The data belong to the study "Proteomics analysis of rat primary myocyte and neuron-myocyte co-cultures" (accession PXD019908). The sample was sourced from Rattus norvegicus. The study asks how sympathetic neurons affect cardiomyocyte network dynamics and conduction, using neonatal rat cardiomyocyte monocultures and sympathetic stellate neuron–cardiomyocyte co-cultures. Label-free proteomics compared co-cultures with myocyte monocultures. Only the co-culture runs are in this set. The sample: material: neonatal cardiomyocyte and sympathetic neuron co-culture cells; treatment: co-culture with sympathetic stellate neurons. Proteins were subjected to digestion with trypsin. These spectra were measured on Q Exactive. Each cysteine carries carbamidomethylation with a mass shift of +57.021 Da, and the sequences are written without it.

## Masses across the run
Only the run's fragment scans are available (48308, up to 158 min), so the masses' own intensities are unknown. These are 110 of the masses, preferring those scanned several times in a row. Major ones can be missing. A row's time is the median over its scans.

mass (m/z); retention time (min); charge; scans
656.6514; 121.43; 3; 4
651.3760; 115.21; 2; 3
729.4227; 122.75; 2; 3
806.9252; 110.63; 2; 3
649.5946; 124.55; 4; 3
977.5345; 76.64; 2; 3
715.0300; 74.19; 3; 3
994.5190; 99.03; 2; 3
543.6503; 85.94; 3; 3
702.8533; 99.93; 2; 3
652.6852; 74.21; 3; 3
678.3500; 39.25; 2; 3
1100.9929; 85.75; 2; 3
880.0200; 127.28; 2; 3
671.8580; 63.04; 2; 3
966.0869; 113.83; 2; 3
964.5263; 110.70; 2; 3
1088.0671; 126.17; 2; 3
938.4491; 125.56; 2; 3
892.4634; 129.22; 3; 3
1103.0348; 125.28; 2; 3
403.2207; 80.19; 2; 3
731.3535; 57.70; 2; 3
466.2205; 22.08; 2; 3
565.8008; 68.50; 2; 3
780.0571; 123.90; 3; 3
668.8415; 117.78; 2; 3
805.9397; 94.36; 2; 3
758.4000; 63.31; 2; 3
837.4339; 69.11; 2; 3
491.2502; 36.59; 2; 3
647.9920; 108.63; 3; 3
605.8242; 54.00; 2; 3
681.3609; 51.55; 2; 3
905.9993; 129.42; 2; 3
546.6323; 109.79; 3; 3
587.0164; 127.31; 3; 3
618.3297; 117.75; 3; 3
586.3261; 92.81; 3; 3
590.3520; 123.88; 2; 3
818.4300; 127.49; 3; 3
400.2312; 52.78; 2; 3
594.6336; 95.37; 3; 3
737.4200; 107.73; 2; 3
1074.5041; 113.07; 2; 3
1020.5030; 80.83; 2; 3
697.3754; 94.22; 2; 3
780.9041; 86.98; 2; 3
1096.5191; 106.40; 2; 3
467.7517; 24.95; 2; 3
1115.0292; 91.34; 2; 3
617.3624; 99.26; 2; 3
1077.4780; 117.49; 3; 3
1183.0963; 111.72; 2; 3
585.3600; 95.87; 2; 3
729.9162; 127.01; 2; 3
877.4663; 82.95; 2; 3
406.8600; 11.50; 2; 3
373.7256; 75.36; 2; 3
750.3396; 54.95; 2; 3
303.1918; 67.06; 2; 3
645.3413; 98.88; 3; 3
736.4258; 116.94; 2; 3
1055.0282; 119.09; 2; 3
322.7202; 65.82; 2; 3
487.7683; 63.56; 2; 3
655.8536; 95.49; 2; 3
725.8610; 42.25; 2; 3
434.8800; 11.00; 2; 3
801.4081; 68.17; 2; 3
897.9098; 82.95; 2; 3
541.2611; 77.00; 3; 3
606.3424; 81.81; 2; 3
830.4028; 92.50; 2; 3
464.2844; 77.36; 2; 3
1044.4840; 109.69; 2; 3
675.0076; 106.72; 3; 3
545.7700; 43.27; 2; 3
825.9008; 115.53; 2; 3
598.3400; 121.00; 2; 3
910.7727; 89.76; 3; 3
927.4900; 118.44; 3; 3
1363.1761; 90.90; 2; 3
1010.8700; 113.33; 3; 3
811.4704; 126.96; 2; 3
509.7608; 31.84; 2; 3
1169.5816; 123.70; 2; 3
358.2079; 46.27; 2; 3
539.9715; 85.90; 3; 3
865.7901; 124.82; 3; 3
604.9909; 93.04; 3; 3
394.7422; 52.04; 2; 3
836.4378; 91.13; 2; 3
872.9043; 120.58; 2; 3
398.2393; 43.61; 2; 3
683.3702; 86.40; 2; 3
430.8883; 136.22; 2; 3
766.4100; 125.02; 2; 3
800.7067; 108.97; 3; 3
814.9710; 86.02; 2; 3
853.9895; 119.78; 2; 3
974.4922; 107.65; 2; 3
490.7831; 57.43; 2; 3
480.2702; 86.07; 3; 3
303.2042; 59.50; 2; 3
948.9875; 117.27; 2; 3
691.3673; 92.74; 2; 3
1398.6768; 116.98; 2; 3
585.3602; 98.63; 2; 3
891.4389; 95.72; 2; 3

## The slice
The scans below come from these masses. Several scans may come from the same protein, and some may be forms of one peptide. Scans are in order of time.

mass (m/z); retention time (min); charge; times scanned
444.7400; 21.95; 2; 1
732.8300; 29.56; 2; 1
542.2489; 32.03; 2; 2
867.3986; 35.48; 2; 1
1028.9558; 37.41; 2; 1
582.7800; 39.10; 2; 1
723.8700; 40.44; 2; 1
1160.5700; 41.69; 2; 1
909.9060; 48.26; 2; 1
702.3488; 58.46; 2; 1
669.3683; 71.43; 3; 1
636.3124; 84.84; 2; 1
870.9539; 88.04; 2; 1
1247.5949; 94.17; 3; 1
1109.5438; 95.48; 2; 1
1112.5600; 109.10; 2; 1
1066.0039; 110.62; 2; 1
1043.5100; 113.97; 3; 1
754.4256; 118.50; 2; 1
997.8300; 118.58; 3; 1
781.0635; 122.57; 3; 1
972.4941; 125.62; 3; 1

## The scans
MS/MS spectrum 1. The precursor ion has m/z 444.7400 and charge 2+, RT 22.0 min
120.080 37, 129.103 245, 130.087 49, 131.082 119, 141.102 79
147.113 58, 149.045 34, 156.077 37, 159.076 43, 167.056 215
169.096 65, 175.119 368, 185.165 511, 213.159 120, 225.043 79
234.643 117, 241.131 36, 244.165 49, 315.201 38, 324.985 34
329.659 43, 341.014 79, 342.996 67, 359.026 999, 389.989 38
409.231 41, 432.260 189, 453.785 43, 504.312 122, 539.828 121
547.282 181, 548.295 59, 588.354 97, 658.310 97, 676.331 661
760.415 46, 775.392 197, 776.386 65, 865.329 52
Call: LVEDKER - 0.90
Fragment ions:
mz,ion
676.331,y5
185.165,a2
175.119,y1
775.392,y6
432.260,y3
547.282,y4
213.159,b2
658.310,y5-H2O
329.659,y5-H2O++

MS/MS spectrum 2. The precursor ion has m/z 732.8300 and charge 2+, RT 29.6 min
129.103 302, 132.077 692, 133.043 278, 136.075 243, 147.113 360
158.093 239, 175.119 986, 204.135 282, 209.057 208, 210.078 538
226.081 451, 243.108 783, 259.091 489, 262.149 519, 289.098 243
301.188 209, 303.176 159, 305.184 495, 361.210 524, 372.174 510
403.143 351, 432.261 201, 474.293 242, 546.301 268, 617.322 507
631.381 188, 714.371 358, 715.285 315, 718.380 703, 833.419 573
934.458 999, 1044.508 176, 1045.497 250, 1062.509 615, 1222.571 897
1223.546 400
Call: NQCQTDTANAVSR - 0.99
Fragment ions:
mz,ion
934.458,y9
175.119,y1
1222.571,y11
243.108,b2
718.380,y7
1062.509,y10
833.419,y8
262.149,y2
226.081,b2-NH3
403.143,b3
133.043,Imm-C(cam)
546.301,y5
1045.497,y10-NH3
289.098,QC internal
158.093,y1-NH3
432.261,y4
1044.508,y10-H2O

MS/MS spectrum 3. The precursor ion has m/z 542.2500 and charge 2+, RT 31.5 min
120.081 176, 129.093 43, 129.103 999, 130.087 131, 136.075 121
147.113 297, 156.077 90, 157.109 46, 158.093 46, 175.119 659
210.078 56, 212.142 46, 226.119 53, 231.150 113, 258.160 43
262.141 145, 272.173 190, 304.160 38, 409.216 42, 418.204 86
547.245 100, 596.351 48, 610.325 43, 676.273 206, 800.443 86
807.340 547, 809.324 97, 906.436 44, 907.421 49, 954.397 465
Call: KFMEENER at M+1 - 0.99
Fragment ions:
mz,ion
175.119,y1
954.397,y7
120.081,Imm-F
547.245,y4
418.204,y3
158.093,y1-NH3
157.109,y1-H2O
258.160,b2-H2O
304.160,y2

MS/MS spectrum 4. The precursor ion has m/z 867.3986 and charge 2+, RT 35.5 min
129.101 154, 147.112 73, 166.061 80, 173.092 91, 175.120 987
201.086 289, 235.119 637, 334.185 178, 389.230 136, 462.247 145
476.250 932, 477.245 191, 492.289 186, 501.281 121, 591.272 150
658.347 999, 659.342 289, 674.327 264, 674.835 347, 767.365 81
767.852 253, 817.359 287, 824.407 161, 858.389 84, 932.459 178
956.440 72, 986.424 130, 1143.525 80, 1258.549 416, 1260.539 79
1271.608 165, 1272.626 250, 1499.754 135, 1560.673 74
Call: AEADSTSVRPEDATER - 0.90
Fragment ions:
mz,ion
175.120,y1
476.250,y4
1258.549,b12
201.086,b2
817.359,y7
674.327,y12++
591.272,y5
173.092,a2
858.389,precursor-H2O++
767.365,y14++
1143.525,b11
956.440,y8-NH3

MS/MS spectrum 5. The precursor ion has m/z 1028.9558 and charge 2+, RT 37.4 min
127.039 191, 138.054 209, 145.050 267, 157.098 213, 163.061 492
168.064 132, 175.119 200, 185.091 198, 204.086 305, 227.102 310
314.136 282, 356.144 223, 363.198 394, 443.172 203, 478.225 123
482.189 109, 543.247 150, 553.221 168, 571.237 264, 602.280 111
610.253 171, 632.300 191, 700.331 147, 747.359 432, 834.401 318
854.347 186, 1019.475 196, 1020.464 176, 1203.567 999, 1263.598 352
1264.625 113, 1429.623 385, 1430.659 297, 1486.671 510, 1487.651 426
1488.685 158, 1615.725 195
Call: SPEEGAGPEPSGQSPATDSTR - 0.99
Fragment ions:
mz,ion
1203.567,y12
1486.671,y15
747.359,y7
363.198,y3
834.401,y8
227.102,PE internal
314.136,b3
571.237,b6
356.144,PEE internal
157.098,a2
443.172,b4
175.119,y1
185.091,b2
1019.475,y10
632.300,y6-H2O
854.347,b9
610.253,b7-H2O
553.221,b6-H2O
478.225,y4
602.280,y12++
482.189,b5-H2O

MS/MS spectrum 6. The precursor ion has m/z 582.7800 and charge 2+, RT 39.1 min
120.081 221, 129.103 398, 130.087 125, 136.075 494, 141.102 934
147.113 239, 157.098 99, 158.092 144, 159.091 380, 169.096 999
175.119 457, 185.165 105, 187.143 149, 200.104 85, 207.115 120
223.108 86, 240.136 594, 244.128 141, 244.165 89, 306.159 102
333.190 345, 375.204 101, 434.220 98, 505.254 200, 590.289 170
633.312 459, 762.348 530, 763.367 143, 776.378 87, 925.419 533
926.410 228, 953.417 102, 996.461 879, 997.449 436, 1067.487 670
Call: PAAYEQAQMR - 0.99
Fragment ions:
mz,ion
169.096,b2
141.102,a2
996.461,y8
1067.487,y9
240.136,b3
925.419,y7
762.348,y6
136.075,Imm-Y
633.312,y5
175.119,y1
505.254,y4
158.092,y1-NH3
306.159,y2
434.220,y3
200.104,QA internal

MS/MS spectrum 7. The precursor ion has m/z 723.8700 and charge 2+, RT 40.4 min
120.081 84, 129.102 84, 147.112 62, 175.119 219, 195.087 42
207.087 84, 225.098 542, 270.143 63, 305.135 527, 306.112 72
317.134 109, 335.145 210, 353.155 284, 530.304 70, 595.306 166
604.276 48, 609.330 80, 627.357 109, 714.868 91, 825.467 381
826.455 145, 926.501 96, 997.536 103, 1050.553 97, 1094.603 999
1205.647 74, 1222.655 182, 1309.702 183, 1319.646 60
Call: HSQPATPTPLQNR - 0.90
Fragment ions:
mz,ion
1094.603,y10
225.098,b2
825.467,y7
353.155,b3
175.119,y1
335.145,b3-H2O
1309.702,y12
1222.655,y11
627.357,y5
997.536,y9
926.501,y8
714.868,precursor-H2O++
207.087,b2-H2O
1205.647,y11-NH3
530.304,y4
270.143,PAT internal
604.276,b6-H2O

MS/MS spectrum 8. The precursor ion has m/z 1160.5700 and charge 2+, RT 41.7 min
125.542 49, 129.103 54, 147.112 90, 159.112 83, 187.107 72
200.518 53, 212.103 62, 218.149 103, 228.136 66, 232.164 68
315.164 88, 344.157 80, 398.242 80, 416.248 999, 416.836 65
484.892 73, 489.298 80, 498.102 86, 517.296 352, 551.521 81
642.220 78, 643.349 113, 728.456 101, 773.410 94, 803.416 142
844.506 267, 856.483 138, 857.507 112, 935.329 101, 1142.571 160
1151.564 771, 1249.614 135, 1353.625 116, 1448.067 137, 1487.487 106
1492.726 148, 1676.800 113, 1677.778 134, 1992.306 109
Call: SVQTNLGQNQGSSSQNTATPTAK at M+1 - 0.70; or SVQTNLGQN[+0.9840]QGSSSQNTATPTAK - 0.10
Either deamidation, or the instrument picked a heavier isotope.
Fragment ions for the first candidate:
mz,ion
416.248,y4
1151.564,precursor-NH3++
517.296,y5
803.416,y8
1249.614,y13
1676.800,y17
643.349,b6
218.149,y2
147.112,y1
315.164,b3
159.112,a2
344.157,QTN internal
398.242,y4-H2O
187.107,b2
129.103,y1-H2O

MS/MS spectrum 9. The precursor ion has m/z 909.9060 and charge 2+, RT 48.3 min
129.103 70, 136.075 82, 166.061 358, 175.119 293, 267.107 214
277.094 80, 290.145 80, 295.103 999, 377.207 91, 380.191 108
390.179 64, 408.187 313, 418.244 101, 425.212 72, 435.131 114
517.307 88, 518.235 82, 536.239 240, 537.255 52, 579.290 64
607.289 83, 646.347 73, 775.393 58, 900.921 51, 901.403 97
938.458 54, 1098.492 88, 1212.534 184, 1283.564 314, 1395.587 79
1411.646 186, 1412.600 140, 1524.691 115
Call: [+27.9949]-HELQANCYEEVKDR - 0.90
Fragment ions:
mz,ion
295.103,b2
166.061,b1
1283.564,y10
408.187,b3
175.119,y1
536.239,b4
267.107,a2
1212.534,y9
1524.691,y12
380.191,a3
418.244,y3
901.403,precursor-NH3++
517.307,y4
1098.492,y8
607.289,b5
136.075,Imm-Y
518.235,b4-H2O
277.094,b2-H2O
290.145,y2
646.347,y5
390.179,b3-H2O
579.290,a5
775.393,y6
938.458,y7

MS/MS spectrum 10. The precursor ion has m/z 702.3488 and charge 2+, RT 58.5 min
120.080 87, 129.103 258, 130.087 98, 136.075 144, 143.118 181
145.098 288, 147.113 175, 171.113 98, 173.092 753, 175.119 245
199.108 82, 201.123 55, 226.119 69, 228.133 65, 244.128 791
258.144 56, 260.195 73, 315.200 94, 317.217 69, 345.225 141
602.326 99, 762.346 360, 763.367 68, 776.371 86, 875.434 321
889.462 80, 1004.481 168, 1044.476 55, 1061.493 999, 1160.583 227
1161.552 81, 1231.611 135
Call: TAAVGEICQEGLR - 0.99
Fragment ions:
mz,ion
1061.493,y9
244.128,b3
173.092,b2
762.346,y6
875.434,y7
145.098,a2
175.119,y1
1160.583,y10
143.118,AV-CO internal
1004.481,y8
345.225,y3
1231.611,y11
602.326,y5
171.113,AV internal
226.119,b3-H2O
228.133,AVG internal
1044.476,y9-NH3

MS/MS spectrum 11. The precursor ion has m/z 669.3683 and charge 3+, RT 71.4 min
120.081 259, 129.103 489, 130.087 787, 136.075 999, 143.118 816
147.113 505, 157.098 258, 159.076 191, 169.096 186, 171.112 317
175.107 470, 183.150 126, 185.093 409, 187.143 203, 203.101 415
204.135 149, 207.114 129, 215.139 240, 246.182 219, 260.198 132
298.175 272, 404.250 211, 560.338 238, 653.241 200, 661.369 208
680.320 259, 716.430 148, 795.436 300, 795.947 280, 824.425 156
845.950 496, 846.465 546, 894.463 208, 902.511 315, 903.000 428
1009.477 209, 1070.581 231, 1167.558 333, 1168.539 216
Call: TTLTGLRPGTEYGVGVSAVK - 0.90
Fragment ions:
mz,ion
136.075,Imm-Y
143.118,GL-CO internal
130.087,y1-NH3
147.113,y1
845.950,y17++
129.103,y1-H2O
175.107,a2
203.101,b2
185.093,b2-H2O
171.112,GL internal
902.511,y18++
795.436,y16++
298.175,b3-H2O
157.098,GV internal
215.139,TL internal
560.338,y6
246.182,y2
404.250,y4
187.143,TL-CO internal
159.076,TG internal
716.430,y8

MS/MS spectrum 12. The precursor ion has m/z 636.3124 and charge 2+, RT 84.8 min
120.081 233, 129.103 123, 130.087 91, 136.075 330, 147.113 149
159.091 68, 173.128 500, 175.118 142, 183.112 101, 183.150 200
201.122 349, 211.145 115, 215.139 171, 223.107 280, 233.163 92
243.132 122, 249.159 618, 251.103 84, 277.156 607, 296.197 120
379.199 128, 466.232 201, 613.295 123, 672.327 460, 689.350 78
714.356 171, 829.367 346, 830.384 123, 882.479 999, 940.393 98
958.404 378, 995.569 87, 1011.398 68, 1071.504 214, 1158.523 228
Call: LSLEDTFSTMK - 0.99
Fragment ions:
mz,ion
173.128,a2
958.404,y8
201.122,b2
829.367,y7
120.081,Imm-F
1158.523,y10
1071.504,y9
466.232,y4
714.356,y6
215.139,LE-CO internal
147.113,y1
379.199,y3
613.295,y5
129.103,y1-H2O
243.132,LE internal
296.197,b3-H2O
183.112,b2-H2O
940.393,y8-H2O
130.087,y1-NH3

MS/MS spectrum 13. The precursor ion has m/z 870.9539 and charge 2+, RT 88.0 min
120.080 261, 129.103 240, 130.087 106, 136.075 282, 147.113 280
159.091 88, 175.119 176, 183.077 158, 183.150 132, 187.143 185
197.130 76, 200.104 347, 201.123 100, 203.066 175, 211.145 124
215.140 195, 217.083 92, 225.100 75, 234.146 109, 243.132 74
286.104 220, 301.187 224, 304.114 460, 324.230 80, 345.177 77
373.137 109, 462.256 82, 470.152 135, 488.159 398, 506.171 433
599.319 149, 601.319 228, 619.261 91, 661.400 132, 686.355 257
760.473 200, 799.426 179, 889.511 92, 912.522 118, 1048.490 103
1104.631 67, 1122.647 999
Call: SDTSDIPLLLSHVESK - 0.99
Fragment ions:
mz,ion
1122.647,y10
304.114,b3
506.171,b5
488.159,b5-H2O
147.113,y1
686.355,y6
129.103,y1-H2O
286.104,b3-H2O
799.426,y7
203.066,b2
599.319,y5
661.400,PLLLSH internal
183.150,IP-CO internal
211.145,IP internal
912.522,y8
373.137,b4-H2O
234.146,y2
130.087,y1-NH3
201.123,LS internal
217.083,DT internal
619.261,b6
462.256,y4
324.230,IPL internal
345.177,y3-H2O
225.100,SH internal
1104.631,y10-H2O

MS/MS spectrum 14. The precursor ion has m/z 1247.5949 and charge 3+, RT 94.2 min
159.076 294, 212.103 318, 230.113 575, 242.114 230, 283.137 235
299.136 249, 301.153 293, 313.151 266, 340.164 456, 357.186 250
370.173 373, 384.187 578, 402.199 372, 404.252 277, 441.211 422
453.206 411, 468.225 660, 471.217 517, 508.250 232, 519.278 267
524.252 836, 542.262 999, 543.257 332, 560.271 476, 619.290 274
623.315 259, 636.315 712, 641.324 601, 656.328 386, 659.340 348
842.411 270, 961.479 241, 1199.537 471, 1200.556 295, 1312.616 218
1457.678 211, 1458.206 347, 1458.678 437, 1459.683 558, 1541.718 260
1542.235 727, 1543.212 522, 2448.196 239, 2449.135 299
Call: SAAATSAVPAPNQQPEVFCNQIFINNEWHDAVSK - 0.90
Fragment ions:
mz,ion
542.262,b7-H2O
641.324,b8-H2O
384.187,b5-H2O
230.113,b3
1459.683,y12
471.217,b6-H2O
560.271,b7
1199.537,y10
656.328,y6
402.199,b5
659.340,b8
543.257,y9++
212.103,b3-H2O
159.076,b2
301.153,b4
404.252,y4
842.411,y7
519.278,y5
1541.718,y26++
283.137,b4-H2O
508.250,PAPNQ internal
1312.616,y11
1457.678,y24++

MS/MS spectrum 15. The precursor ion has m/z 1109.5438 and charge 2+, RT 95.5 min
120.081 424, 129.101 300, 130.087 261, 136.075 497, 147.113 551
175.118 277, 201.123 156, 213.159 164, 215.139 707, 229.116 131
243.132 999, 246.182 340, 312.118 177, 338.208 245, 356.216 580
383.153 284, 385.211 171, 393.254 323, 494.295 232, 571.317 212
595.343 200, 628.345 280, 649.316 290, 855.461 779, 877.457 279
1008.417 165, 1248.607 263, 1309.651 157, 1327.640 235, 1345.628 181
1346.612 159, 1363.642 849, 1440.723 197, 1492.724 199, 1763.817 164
Call: EILVGDVGQTVDDPYTTFVK and a sodium ion in place of a proton (+21.982 Da), position not fixed by the fragments - 0.90
Fragment ions:
mz,ion
243.132,b2
1363.642,b13
855.461,y7
215.139,a2
356.216,b3
147.113,y1
136.075,Imm-Y
120.081,Imm-F
246.182,y2
393.254,y3
129.101,y1-H2O
649.316,b6
1248.607,b12
130.087,y1-NH3
338.208,b3-H2O
494.295,y4
595.343,y5
1345.628,b13-H2O
213.159,LV internal
1763.817,y16
1346.612,b13-NH3
201.123,TV internal

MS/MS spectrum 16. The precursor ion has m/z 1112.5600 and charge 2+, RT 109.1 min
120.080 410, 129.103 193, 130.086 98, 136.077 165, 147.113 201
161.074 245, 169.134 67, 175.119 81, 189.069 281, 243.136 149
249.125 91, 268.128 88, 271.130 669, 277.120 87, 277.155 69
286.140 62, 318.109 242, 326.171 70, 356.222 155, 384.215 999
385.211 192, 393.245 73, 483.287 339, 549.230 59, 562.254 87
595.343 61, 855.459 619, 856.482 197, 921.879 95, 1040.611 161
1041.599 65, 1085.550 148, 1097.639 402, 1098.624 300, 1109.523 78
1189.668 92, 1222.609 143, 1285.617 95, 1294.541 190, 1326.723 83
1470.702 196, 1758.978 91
Call: [+27.9949]-EILVGDVGQTVDDPYTTFVK - 0.40
Fragment ions:
mz,ion
384.215,b3
271.130,b2
855.459,y7
120.080,Imm-F
483.287,b4
147.113,y1
1470.702,y13
129.103,y1-H2O
136.077,Imm-Y
356.222,a3
243.136,a2
130.086,y1-NH3
1285.617,y11
249.125,TF internal
393.245,y3
595.343,y5

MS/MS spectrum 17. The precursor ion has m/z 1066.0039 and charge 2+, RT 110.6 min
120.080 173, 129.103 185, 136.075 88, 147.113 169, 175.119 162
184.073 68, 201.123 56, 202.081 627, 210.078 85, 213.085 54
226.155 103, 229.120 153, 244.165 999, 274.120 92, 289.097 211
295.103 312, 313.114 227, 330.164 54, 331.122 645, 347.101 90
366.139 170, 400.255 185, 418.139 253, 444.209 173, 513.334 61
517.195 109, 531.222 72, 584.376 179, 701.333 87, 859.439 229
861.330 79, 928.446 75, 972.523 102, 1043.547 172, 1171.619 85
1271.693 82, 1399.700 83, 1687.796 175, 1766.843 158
Call: NSEICQEVQAICDALGVPK - 0.90
Fragment ions:
mz,ion
244.165,y2
331.122,b3
202.081,b2
418.139,CQE internal
859.439,y8
313.114,b3-H2O
289.097,CQ internal
400.255,y4
129.103,y1-H2O
584.376,y6
1687.796,y15
444.209,b4
1043.547,y10
147.113,y1
229.120,EV internal
226.155,y2-H2O
972.523,y9
274.120,IC internal
347.101,CDA internal
1171.619,y11
1399.700,y13
861.330,b7
531.222,EICQ internal
184.073,b2-H2O
513.334,y5
201.123,EV-CO internal
330.164,SEI internal

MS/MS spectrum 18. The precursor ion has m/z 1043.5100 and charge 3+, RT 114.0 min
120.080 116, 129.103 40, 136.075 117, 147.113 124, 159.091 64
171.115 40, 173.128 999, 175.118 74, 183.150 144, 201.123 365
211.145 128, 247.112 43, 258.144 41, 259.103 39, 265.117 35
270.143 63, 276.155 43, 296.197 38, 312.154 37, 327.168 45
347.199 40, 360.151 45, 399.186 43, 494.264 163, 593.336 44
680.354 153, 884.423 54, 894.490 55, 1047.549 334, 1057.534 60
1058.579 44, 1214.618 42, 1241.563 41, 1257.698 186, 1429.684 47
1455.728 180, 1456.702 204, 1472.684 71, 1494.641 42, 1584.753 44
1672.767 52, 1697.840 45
Call: TVSGN[+0.9840]TVEFELHDLEPATEYTLSVFAEK at M+1 - 0.50; or TVSGNTVEFELHDLEPATEYTLSVFAEK at M+2 - 0.40
Either deamidation, or the instrument picked a heavier isotope.
Fragment ions for the first candidate:
mz,ion
173.128,a2
201.123,b2
1455.728,y13
494.264,y4
680.354,y6
147.113,y1
136.075,Imm-Y
120.080,Imm-F
270.143,b3-H2O
894.490,y8
1672.767,b15
1697.840,y15
327.168,b4-H2O
593.336,y5
1584.753,y14
276.155,y2
399.186,EPAT internal
258.144,y2-H2O
347.199,y3
129.103,y1-H2O
265.117,YT internal

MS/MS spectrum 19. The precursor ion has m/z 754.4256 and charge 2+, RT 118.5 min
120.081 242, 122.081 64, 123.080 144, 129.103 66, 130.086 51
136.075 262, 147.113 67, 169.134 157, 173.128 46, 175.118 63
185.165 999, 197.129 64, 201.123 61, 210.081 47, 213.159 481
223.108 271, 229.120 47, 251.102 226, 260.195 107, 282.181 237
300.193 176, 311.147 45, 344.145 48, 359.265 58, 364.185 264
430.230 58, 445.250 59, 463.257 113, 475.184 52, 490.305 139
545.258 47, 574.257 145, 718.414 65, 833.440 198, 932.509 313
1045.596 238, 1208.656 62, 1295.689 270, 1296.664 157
Call: VISYLVDLDMVLK - 0.99
Fragment ions:
mz,ion
185.165,a2
213.159,b2
932.509,y8
223.108,SY-CO internal
1295.689,y11
364.185,ISY internal
136.075,Imm-Y
1045.596,y9
282.181,b3-H2O
251.102,SY internal
833.440,y7
300.193,b3
490.305,y4
463.257,b4
260.195,y2
147.113,y1
129.103,y1-H2O
718.414,y6
1208.656,y10
201.123,IS internal
445.250,b4-H2O
359.265,y3
475.184,DLDM internal
130.086,y1-NH3
344.145,DLD internal
229.120,DL internal
173.128,IS-CO internal

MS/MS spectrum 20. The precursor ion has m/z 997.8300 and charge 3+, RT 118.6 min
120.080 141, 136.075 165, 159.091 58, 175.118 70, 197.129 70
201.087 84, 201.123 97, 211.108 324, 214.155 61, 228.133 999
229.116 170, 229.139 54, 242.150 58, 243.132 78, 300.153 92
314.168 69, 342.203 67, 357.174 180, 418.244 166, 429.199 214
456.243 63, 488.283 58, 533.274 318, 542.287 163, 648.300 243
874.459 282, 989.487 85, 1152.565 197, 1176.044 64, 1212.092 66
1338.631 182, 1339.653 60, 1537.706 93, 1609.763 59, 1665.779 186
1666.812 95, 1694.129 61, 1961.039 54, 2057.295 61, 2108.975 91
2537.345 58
Call: VQLDLAEIDLSQGAAQWYDLIDDRDK at M+1 - 0.99
Fragment ions:
mz,ion
228.133,b2
211.108,b2-NH3
533.274,y4
874.459,y7
648.300,y5
429.199,DLAE internal
1152.565,y9
1665.779,y14
1338.631,y10
357.174,QLD internal
229.116,LD internal
418.244,y3
136.075,Imm-Y
201.123,LS internal
1537.706,y12
300.153,DLA internal
2108.975,y18
989.487,y8
201.087,AE internal
243.132,EI internal
314.168,LAE internal
342.203,LDL internal
1176.044,y20++
456.243,b4
214.155,QL-CO internal
159.091,Imm-W
242.150,QL internal

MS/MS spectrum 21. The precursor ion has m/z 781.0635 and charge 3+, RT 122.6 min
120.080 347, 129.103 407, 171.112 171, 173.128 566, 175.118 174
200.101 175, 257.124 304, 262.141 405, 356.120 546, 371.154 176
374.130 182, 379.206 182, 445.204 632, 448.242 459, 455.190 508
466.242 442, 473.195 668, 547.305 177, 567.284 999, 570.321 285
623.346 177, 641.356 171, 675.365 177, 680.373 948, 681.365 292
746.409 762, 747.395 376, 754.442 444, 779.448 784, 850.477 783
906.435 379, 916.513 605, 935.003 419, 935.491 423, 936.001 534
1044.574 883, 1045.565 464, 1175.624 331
Call: DGGSGVPPAGPGAASEALAVLTSFGR - 0.90
Fragment ions:
mz,ion
567.284,y5
680.373,y6
779.448,y7
850.477,y8
473.195,b6
445.204,a6
356.120,b5-H2O
455.190,b6-H2O
466.242,y4
935.003,y20++
120.080,Imm-F
379.206,y3
374.130,b5
200.101,GAA internal
175.118,y1
171.112,AV internal

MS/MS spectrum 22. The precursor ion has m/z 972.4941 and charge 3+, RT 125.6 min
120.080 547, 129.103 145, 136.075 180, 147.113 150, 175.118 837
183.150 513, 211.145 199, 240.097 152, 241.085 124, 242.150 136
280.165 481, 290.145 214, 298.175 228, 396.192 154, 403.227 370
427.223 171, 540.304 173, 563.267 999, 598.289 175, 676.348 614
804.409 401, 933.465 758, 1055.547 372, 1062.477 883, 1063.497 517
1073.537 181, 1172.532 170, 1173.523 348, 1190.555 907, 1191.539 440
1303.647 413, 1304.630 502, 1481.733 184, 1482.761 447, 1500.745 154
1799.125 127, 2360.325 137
Call: GEGTGTLGSISLPLSELLQEEQLCLDR - 0.90
Fragment ions:
mz,ion
563.267,y4
1190.555,y9
1062.477,y8
175.118,y1
676.348,y5
183.150,LP-CO internal
280.165,SLP-H2O internal
1303.647,y10
804.409,y6
1055.547,b12-H2O
403.227,y3
1173.523,y9-NH3
298.175,SLP internal
290.145,y2
211.145,LP internal
1481.733,b16-H2O
1073.537,b12
598.289,b7-H2O
540.304,PLSEL internal
1172.532,y9-H2O
242.150,LQ internal

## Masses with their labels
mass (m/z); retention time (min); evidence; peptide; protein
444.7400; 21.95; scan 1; LVEDKER; Bcap29
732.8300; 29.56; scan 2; NQCQTDTANAVSR; Grb10
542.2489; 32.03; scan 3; KFMEENER at M+1; Bcap29
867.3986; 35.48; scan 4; AEADSTSVRPEDATER; Inf2
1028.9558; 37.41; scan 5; SPEEGAGPEPSGQSPATDSTR; Esyt1
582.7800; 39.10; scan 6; PAAYEQAQMR; Bcap29
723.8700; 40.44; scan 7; HSQPATPTPLQNR; Pdlim7
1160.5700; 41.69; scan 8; SVQTNLGQNQGSSSQNTATPTAK at M+1 (uncertain); Inf2, if the peptide is right
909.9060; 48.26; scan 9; [+27.9949]-HELQANCYEEVKDR; Cfl1
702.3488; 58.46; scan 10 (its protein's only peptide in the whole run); TAAVGEICQEGLR; Trmt1 (rests on one peptide)
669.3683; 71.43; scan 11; TTLTGLRPGTEYGVGVSAVK; Tnc
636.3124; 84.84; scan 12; LSLEDTFSTMK; Inf2
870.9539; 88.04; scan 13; SDTSDIPLLLSHVESK; Fam98b
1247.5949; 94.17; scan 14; SAAATSAVPAPNQQPEVFCNQIFINNEWHDAVSK; Aldh2
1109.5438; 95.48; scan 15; EILVGDVGQTVDDPYTTFVK, carrying a sodium ion in place of a proton (+21.982 Da) at an undetermined site; Cfl1
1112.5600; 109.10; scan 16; [+27.9949]-EILVGDVGQTVDDPYTTFVK (only a guess); Cfl1, if the peptide is right
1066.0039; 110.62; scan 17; NSEICQEVQAICDALGVPK; Fam98b
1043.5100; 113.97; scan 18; TVSGN[+0.9840]TVEFELHDLEPATEYTLSVFAEK at M+1 (uncertain); Tnc
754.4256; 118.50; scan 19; VISYLVDLDMVLK; Aldh2
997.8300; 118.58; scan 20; VQLDLAEIDLSQGAAQWYDLIDDRDK at M+1; Esyt1
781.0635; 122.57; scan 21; DGGSGVPPAGPGAASEALAVLTSFGR; Esyt1
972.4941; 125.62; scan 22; GEGTGTLGSISLPLSELLQEEQLCLDR; Esyt1

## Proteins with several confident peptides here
- Scans 1, 3 and 6: 3 peptides of B-cell receptor-associated protein (Bcap29, Q5XIU4). These scans cover residues 87-96, 150-157 and 180-186 of its 241 residues.
- Scans 4 and 12: 2 peptides of Inverted formin 2 (Inf2, A0ABK0LVR6). These scans cover residues 951-961 and 1183-1198 of its 1286 residues. Scan 8 may belong here too.
- Scans 5, 20, 21 and 22: 4 peptides of Extended synaptotagmin-1 (Esyt1, Q9Z1X1). These scans cover residues 4-24, 27-52, 856-882 and 1060-1085 of its 1088 residues.
- Scans 9 and 15: 2 peptides of Cofilin-1 (Cfl1, P45592). These scans cover residues 54-73 and 133-146 of its 166 residues. Scan 16 may belong here too.
- Scans 11 and 18: 2 peptides of Tenascin (Tnc, B2LYI9). These scans cover residues 950-969 and 1662-1689 of its 2019 residues.
- Scans 13 and 17: 2 peptides of Family with sequence similarity 98, member B (Fam98b, D4AE02). These scans cover residues 143-177 of its 434 residues.
- Scans 14 and 19: 2 peptides of Aldehyde dehydrogenase, mitochondrial (Aldh2, P11884). These scans cover residues 20-53 and 134-146 of its 519 residues.